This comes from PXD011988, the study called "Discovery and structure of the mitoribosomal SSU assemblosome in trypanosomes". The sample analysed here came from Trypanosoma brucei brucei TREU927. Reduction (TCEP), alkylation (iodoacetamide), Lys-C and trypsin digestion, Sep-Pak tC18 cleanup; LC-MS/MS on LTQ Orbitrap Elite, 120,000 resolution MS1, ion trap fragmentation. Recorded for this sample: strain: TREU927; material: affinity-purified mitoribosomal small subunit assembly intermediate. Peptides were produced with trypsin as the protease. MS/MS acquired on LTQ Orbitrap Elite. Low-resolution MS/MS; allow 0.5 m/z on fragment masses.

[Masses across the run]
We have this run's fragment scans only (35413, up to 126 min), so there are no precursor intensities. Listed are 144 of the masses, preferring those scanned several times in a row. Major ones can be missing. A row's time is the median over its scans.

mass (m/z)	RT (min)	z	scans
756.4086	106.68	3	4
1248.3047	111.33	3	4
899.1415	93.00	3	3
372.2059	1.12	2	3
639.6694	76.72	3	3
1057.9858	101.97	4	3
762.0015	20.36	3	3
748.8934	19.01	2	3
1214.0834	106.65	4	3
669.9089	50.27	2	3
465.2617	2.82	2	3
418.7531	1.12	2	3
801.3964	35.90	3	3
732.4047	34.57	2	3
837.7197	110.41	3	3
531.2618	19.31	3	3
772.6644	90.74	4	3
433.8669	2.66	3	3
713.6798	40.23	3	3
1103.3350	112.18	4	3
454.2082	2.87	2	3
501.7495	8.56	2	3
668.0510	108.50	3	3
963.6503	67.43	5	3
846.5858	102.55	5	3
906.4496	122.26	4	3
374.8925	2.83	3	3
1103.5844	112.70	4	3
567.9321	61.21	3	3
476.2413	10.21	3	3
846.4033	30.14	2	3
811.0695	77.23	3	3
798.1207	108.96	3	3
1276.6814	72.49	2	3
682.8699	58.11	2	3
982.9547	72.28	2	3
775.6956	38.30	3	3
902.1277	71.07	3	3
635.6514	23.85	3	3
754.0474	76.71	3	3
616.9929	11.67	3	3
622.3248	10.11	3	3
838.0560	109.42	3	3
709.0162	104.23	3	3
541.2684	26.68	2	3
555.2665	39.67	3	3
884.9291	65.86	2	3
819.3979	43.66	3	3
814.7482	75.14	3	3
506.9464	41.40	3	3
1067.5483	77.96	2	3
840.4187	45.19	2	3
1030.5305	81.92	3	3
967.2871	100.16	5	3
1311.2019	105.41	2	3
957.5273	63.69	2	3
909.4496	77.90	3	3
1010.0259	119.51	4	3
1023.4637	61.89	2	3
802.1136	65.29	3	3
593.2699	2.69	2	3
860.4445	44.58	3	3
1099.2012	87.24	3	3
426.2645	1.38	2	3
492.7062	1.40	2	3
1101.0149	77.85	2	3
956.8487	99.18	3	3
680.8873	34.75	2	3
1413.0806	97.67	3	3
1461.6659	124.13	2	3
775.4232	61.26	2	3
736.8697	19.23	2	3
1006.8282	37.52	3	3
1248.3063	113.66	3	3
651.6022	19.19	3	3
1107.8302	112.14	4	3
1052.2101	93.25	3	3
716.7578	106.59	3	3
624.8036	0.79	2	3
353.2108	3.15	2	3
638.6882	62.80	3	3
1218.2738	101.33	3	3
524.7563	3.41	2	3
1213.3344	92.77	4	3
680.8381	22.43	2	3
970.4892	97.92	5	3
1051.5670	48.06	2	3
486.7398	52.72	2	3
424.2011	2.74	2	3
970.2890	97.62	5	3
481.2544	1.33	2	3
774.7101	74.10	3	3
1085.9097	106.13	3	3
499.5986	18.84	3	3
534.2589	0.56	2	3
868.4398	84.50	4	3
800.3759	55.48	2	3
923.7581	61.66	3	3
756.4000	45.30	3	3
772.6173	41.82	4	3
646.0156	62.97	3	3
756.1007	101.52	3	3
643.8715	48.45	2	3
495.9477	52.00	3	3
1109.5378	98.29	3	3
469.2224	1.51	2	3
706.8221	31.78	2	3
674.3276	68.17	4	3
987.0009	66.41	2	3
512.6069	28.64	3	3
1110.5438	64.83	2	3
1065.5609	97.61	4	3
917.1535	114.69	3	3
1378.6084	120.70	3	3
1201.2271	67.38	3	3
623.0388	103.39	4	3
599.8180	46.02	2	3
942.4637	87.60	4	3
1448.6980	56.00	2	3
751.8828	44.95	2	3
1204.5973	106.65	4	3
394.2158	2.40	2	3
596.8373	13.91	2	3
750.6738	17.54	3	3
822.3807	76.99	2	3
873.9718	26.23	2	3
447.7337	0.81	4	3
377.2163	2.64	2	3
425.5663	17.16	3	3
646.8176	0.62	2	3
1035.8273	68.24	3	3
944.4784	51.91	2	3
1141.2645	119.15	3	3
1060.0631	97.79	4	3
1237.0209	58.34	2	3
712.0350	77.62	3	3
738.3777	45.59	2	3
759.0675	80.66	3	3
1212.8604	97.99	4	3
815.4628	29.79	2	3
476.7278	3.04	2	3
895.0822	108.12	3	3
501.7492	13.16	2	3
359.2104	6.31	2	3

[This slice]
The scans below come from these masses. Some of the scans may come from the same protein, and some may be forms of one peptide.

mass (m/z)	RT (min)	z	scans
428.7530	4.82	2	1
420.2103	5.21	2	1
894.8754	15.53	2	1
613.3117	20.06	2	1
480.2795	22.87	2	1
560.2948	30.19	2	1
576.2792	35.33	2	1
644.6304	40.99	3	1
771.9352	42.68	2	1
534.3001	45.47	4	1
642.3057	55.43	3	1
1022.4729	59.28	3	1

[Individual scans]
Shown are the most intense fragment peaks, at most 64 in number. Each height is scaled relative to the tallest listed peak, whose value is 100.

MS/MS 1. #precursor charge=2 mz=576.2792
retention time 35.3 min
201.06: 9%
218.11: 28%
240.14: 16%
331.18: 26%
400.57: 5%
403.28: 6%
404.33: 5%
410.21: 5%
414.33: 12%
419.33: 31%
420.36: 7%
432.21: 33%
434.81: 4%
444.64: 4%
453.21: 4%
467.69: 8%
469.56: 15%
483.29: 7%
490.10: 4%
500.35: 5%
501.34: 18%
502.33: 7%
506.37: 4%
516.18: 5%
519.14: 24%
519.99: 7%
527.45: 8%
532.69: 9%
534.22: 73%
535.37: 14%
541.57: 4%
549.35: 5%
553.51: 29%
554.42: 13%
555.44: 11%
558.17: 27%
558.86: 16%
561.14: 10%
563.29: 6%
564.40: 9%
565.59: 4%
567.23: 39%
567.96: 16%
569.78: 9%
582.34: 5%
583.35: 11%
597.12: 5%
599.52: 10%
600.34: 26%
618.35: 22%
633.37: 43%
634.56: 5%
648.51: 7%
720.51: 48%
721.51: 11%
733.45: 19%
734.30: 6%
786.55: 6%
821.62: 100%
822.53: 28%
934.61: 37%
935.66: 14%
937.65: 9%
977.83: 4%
Rank 1: GC[Carbamidomethyl]ITSVDPFR, confident
Labelled peaks: {"b2": 218.11, "b3": 331.18, "b4-H2O": 414.33, "y3": 419.33, "y3 iso1": 420.36, "b4": 432.21, "b5-H2O": 501.34, "b5-H2O iso1": 502.33, "b5": 519.14, "b5 iso1": 519.99, "y4": 534.22, "y4 iso1": 535.37, "parent-H2O²⁺": 567.23, "b6-H2O": 600.34, "b6": 618.35, "y5": 633.37, "y5 iso1": 634.56, "y6": 720.51, "y6 iso1": 721.51, "b7": 733.45, "b7 iso1": 734.30, "y7": 821.62, "y7 iso1": 822.53, "y8": 934.61, "y8 iso1": 935.66}

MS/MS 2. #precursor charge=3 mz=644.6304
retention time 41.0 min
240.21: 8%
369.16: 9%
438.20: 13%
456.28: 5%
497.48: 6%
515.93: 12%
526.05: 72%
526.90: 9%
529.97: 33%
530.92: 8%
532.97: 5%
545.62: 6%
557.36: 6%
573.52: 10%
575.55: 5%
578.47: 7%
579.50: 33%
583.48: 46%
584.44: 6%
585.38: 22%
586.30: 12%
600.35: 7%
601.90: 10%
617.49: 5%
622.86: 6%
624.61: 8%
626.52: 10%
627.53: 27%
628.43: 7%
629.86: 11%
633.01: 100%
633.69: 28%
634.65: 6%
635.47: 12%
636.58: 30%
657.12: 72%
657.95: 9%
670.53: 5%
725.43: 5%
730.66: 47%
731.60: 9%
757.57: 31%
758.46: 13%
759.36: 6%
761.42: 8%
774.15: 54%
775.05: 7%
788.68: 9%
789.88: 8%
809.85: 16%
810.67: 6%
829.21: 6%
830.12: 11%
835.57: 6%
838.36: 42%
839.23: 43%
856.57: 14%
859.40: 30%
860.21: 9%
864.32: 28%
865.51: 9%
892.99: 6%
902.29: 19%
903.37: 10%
Rank 1: QQESFFDGHVNPWNAR, confident
Labelled peaks: {"b3-NH3": 369.16, "y8²⁺": 497.48, "y9²⁺": 526.05, "b9-H2O²⁺": 529.97, "b10-H2O²⁺": 579.50, "y10²⁺": 583.48, "y11²⁺": 657.12, "y12²⁺": 730.66, "y6": 757.57, "y6 iso1": 758.46, "y13²⁺": 774.15, "y14²⁺ or y7-H2O": 838.36, "y7": 856.57, "b7-H2O": 864.32, "b7-H2O iso1": 865.51, "y15²⁺": 902.29}

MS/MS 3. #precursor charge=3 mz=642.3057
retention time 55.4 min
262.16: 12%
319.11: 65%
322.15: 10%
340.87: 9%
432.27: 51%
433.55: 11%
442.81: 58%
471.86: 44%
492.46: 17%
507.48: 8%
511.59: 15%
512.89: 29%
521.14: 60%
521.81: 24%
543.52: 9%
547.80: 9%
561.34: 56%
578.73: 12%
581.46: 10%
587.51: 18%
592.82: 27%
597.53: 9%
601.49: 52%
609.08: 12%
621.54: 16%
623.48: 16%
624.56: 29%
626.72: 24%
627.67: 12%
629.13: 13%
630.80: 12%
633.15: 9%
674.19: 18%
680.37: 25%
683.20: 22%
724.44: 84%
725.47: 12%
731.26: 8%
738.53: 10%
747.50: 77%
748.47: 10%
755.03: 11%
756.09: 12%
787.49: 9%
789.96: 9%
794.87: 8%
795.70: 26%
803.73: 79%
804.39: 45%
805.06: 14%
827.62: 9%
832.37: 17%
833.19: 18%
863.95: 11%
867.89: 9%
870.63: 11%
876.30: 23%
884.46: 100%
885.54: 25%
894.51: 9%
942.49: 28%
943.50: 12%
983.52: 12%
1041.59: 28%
Rank 1: AHLPFNFDVC[Carbamidomethyl]YELGSR, confident
Labelled peaks: {"y2": 262.16, "y3": 319.11, "b3": 322.15, "b6²⁺": 340.87, "y4": 432.27, "y7²⁺": 442.81, "b8²⁺": 471.86, "y8²⁺": 492.46, "b9²⁺": 521.14, "y5": 561.34, "b10²⁺": 601.49, "y10²⁺": 623.48, "b6 or y11²⁺": 680.37, "y6": 724.44, "y6 iso1": 725.47, "b12-H2O²⁺": 738.53, "b12²⁺": 747.50, "b13²⁺": 803.73, "b14²⁺": 832.37, "y7": 884.46, "y7 iso1": 885.54, "b8": 942.49, "b8 iso1": 943.50, "y8": 983.52, "b9": 1041.59}

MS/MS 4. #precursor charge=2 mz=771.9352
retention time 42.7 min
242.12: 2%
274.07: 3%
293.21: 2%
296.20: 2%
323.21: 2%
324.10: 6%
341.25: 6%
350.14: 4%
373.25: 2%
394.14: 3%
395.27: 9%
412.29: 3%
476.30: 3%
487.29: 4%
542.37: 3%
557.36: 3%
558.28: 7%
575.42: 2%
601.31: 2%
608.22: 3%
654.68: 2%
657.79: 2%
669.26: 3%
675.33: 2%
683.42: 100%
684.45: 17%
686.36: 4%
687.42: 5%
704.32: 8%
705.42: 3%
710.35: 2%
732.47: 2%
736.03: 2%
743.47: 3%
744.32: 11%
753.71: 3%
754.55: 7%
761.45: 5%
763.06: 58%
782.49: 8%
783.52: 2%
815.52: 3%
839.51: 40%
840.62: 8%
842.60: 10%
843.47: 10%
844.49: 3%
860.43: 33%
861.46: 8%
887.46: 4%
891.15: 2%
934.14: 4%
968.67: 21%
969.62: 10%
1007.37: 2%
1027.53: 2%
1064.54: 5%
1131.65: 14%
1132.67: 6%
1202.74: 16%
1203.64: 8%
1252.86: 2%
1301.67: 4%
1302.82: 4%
Rank 1: QLVAYEGVPVNVVR, confident
Labelled peaks: {"b2": 242.12, "y2": 274.07, "b3-H2O": 323.21, "b3": 341.25, "y3": 373.25, "b4-NH3": 395.27, "b4": 412.29, "y4": 487.29, "b5-H2O": 557.36, "b5-NH3": 558.28, "b5": 575.42, "y6": 683.42, "y6 iso1": 684.45, "b6-H2O": 686.36, "b6-NH3": 687.42, "b6": 704.32, "b6 iso1": 705.42, "b7-H2O": 743.47, "b7-NH3": 744.32, "b7": 761.45, "parent-H2O²⁺": 763.06, "y7": 782.49, "y7 iso1": 783.52, "y8": 839.51, "y8 iso1": 840.62, "b8-H2O": 842.60, "b8-NH3": 843.47, "b8-NH3 iso1": 844.49, "b8": 860.43, "b8 iso1": 861.46, "y9": 968.67, "y9 iso1": 969.62, "y10": 1131.65, "y10 iso1": 1132.67, "y11": 1202.74, "y11 iso1": 1203.64, "y12": 1301.67}

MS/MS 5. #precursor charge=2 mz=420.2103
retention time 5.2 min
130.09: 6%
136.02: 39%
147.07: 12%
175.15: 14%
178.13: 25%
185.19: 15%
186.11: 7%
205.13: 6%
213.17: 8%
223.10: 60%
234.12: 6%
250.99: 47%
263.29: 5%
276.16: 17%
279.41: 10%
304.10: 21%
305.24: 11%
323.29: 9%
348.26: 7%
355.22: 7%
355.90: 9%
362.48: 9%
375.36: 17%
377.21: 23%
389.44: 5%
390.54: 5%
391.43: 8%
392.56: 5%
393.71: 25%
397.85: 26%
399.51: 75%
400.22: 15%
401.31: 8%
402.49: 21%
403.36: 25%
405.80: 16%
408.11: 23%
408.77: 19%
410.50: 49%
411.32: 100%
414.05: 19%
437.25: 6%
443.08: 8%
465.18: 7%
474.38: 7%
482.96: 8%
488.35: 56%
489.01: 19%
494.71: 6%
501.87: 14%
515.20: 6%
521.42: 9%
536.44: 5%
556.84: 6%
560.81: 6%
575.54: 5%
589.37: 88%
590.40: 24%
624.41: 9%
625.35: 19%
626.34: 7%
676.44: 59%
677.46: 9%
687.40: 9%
Rank 1: YSDVVEK, confident
Labelled peaks: {"y1-NH3": 130.09, "y1": 147.07, "a2": 223.10, "y2": 276.16, "b3-H2O": 348.26, "y3": 375.36, "parent-H2O²⁺": 411.32, "a4": 437.25, "b4": 465.18, "y4": 474.38, "y5": 589.37, "y5 iso1": 590.40, "y6": 676.44, "y6 iso1": 677.46}

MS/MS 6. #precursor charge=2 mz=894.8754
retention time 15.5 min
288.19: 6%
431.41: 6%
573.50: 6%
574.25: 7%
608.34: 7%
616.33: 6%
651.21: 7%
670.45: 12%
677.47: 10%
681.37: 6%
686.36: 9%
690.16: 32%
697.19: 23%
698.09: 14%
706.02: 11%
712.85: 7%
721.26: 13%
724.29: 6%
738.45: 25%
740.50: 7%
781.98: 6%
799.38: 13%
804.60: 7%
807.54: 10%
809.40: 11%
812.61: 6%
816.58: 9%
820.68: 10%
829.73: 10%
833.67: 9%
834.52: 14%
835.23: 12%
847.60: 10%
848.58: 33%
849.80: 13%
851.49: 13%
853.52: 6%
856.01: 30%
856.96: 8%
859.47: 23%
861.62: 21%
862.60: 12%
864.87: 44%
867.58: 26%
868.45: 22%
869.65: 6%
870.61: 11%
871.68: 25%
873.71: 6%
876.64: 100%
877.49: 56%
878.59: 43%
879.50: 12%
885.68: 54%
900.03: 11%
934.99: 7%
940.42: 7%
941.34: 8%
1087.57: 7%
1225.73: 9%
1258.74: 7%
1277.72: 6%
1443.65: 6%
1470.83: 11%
Rank 1: no reliable match

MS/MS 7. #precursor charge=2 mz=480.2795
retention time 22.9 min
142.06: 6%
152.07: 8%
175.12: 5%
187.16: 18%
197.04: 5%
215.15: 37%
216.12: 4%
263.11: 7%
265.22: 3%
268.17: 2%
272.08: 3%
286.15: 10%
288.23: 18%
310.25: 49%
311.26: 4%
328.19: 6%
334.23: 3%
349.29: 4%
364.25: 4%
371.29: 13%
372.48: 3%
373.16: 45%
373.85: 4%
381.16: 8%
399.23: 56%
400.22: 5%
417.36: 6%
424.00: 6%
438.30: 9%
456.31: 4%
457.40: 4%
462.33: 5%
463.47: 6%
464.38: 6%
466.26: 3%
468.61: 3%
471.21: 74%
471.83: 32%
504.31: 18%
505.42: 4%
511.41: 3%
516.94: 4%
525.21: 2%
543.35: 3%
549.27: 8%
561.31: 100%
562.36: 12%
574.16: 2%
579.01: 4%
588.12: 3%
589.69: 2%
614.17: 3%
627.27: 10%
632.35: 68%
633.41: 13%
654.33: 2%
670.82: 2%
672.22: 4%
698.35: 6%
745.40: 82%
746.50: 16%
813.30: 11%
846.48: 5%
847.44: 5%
Rank 1: LTIAGSEIR, confident
Labelled peaks: {"y1": 175.12, "a2": 187.16, "b2": 215.15, "y2": 288.23, "b3-H2O": 310.25, "b3": 328.19, "a4": 371.29, "y7²⁺": 373.16, "b4": 399.23, "y3": 417.36, "b5-H2O": 438.30, "b5": 456.31, "parent-H2O²⁺": 471.21, "y4": 504.31, "y4 iso1": 505.42, "b6-H2O": 525.21, "y5": 561.31, "y5 iso1": 562.36, "y6": 632.35, "y6 iso1": 633.41, "b7-H2O": 654.33, "y7": 745.40, "y7 iso1": 746.50, "y8": 846.48}

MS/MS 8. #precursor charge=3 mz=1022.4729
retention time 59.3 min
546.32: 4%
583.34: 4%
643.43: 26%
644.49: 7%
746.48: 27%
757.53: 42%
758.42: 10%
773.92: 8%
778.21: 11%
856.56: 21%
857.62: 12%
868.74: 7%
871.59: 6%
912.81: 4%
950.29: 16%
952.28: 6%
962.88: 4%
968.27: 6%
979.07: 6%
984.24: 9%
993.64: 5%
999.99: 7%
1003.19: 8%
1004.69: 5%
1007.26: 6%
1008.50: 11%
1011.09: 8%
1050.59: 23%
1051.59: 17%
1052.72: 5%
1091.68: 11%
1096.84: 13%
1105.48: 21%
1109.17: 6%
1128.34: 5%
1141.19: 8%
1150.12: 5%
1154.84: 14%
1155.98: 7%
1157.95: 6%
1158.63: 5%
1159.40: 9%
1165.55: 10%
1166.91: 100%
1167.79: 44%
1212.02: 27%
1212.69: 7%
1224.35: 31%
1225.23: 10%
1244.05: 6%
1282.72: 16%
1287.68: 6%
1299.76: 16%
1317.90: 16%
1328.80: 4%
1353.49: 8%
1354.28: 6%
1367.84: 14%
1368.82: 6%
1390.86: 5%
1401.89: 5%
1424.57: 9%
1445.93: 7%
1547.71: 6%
Rank 1: GC[Carbamidomethyl]ITSVDPFRQ[Deamidated]QESFFDGHVNPWNAR, possible; else GC[Carbamidomethyl]ITSVDPFRQQ[Deamidated]ESFFDGHVNPWNAR, possible
Localization is not certain.
Labelled peaks, assuming the first: {"y4": 546.32, "y10²⁺": 583.34, "y5": 643.43, "y5 iso1": 644.49, "y18³⁺": 746.48, "y6": 757.53, "y6 iso1": 758.42, "y13²⁺": 773.92, "y7": 856.56, "y7 iso1": 857.62, "y8": 993.64, "b17²⁺": 1008.50, "y9": 1050.59, "y9 iso1": 1051.59, "b19²⁺": 1105.48, "y10": 1165.55, "y19²⁺": 1166.91, "b21²⁺": 1212.02, "y20²⁺": 1224.35, "y22²⁺": 1317.90, "b12": 1390.86, "y24²⁺": 1424.57}

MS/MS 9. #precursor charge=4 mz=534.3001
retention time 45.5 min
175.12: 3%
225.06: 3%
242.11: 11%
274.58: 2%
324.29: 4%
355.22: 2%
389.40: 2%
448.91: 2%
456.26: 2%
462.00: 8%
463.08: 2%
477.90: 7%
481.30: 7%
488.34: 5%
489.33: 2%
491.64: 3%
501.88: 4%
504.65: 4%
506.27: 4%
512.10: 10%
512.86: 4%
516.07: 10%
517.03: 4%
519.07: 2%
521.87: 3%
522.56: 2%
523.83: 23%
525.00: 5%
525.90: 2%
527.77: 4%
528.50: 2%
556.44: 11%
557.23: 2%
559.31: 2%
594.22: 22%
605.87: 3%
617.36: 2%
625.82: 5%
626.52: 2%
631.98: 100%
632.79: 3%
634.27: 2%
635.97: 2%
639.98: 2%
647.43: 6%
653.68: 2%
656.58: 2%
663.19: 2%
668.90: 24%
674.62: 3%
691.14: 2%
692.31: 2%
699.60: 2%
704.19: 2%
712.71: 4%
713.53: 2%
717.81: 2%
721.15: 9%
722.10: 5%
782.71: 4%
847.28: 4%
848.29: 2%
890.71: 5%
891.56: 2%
Rank 1: IQLSEEEEQHLQLLLRR, probable
Labelled peaks: {"y1": 175.12, "b2": 242.11, "b3": 355.22, "y12-H2O³⁺ or y8-H2O²⁺": 516.07, "y14³⁺": 594.22, "y15³⁺": 631.98, "b11²⁺": 668.90, "y14²⁺": 890.71}

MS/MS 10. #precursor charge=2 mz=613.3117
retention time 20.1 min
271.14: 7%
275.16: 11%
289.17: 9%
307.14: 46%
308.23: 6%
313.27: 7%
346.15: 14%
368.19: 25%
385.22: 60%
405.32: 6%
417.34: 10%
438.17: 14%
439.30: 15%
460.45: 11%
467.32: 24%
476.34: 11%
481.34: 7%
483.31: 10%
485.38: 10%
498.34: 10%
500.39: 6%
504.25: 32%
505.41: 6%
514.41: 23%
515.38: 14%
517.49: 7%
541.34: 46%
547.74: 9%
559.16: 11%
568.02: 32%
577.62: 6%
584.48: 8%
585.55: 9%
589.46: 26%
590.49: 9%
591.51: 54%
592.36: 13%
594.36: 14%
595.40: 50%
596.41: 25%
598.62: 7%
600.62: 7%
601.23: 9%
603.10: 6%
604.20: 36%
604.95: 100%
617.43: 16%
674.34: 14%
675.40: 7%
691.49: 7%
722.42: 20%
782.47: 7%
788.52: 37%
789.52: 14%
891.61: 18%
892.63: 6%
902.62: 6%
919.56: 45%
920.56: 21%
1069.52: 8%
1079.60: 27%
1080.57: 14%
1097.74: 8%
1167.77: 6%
Rank 1: RFTVLGNMC[Carbamidomethyl]K, confident
Labelled peaks: {"y2-H2O": 289.17, "y2": 307.14, "b3": 405.32, "y3": 438.17, "b8²⁺": 460.45, "a4": 476.34, "b4": 504.25, "b4 iso1": 505.41, "a5": 589.46, "parent-H2O²⁺": 604.20, "b5": 617.43, "b6": 674.34, "b6 iso1": 675.40, "y6": 722.42, "b7": 788.52, "b7 iso1": 789.52, "b8-NH3": 902.62, "b8": 919.56, "b8 iso1": 920.56, "y9": 1069.52, "b9": 1079.60, "b9 iso1": 1080.57}

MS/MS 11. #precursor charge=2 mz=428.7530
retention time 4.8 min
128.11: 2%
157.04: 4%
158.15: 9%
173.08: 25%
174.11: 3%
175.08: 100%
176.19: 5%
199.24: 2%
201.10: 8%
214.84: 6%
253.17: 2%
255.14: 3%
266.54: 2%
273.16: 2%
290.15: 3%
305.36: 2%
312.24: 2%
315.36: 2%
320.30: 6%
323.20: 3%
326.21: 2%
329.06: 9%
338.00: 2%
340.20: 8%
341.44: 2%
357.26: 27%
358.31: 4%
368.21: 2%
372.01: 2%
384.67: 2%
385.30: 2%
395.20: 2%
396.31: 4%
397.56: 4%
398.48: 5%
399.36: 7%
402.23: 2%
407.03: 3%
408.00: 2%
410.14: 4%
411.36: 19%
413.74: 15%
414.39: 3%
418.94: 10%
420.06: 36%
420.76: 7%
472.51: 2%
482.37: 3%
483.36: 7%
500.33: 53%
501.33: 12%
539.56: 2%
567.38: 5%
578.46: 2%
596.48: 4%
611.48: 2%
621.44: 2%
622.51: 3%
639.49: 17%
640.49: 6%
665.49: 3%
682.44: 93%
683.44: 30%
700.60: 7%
Rank 1: SLRPLDR, likely
Labelled peaks: {"y1-NH3": 158.15, "a2": 173.08, "y1": 175.08, "b2": 201.10, "y2-NH3": 273.16, "y2": 290.15, "y5²⁺ or a3": 329.06, "b3-NH3": 340.20, "b3": 357.26, "b3 iso1": 358.31, "parent-H2O²⁺": 420.06, "y4-H2O": 482.37, "y4-NH3": 483.36, "y4": 500.33, "y4 iso1": 501.33, "b5": 567.38, "b6": 682.44, "b6 iso1": 683.44}

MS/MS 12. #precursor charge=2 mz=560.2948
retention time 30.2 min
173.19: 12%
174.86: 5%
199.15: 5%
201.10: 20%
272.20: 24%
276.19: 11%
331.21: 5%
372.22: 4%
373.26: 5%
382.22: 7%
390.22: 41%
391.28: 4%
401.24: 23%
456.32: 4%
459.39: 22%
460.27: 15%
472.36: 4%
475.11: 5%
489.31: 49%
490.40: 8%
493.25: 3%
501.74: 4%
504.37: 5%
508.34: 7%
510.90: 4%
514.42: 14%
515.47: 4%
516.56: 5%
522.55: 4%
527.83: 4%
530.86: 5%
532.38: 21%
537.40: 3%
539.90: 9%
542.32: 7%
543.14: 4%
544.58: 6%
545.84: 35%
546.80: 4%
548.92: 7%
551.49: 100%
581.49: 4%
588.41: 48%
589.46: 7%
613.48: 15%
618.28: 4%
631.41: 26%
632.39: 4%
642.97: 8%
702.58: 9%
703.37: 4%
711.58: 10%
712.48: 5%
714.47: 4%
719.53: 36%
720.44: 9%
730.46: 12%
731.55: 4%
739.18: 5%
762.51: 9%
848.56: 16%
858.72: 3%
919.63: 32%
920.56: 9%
Rank 1: SLAEMVVNTR, confident
Labelled peaks: {"a2": 173.19, "b2": 201.10, "b3": 272.20, "y2": 276.19, "y3-H2O": 372.22, "y3": 390.22, "y3 iso1": 391.28, "b4": 401.24, "y4-NH3": 472.36, "y4": 489.31, "y4 iso1": 490.40, "b5": 532.38, "parent-H2O²⁺": 551.49, "y5": 588.41, "y5 iso1": 589.46, "b6": 631.41, "b6 iso1": 632.39, "y6": 719.53, "y6 iso1": 720.44, "b7": 730.46, "b7 iso1": 731.55, "y7": 848.56, "y8": 919.63, "y8 iso1": 920.56}

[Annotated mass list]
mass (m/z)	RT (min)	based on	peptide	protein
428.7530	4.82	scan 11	SLRPLDR (uncertain)	-
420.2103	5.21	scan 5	YSDVVEK	Tb04.26G5.360
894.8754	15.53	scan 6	unlabelled	-
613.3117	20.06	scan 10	RFTVLGNMC[Carbamidomethyl]K	Tb04.26G5.360
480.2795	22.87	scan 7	LTIAGSEIR	Tb04.26G5.360
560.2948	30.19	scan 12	SLAEMVVNTR	Uncharacterized protein (Q38C60)
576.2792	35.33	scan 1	GC[Carbamidomethyl]ITSVDPFR	Uncharacterized protein (Q38C60)
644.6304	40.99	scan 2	QQESFFDGHVNPWNAR	Uncharacterized protein (Q38C60)
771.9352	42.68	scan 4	QLVAYEGVPVNVVR	Tb04.26G5.360
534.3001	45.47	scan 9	IQLSEEEEQHLQLLLRR	-
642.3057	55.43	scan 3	AHLPFNFDVC[Carbamidomethyl]YELGSR	Uncharacterized protein (Q38C60)
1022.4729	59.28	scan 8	GC[Carbamidomethyl]ITSVDPFRQ[Deamidated]QESFFDGHVNPWNAR (site uncertain)	Uncharacterized protein (Q38C60)

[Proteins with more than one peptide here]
- Scans 1, 2, 3, 8 and 12: 5 peptides of Uncharacterized protein (Tb10.70.6030, Q38C60). These scans cover residues 66-81 and 202-237 of its 300 residues.
- Scans 4, 5, 7 and 10: 4 peptides of 60S ribosomal protein L13a, putative (Tb04.26G5.360, Q585J5). These scans cover residues 59-67, 119-132, 153-162 and 168-174 of its 222 residues.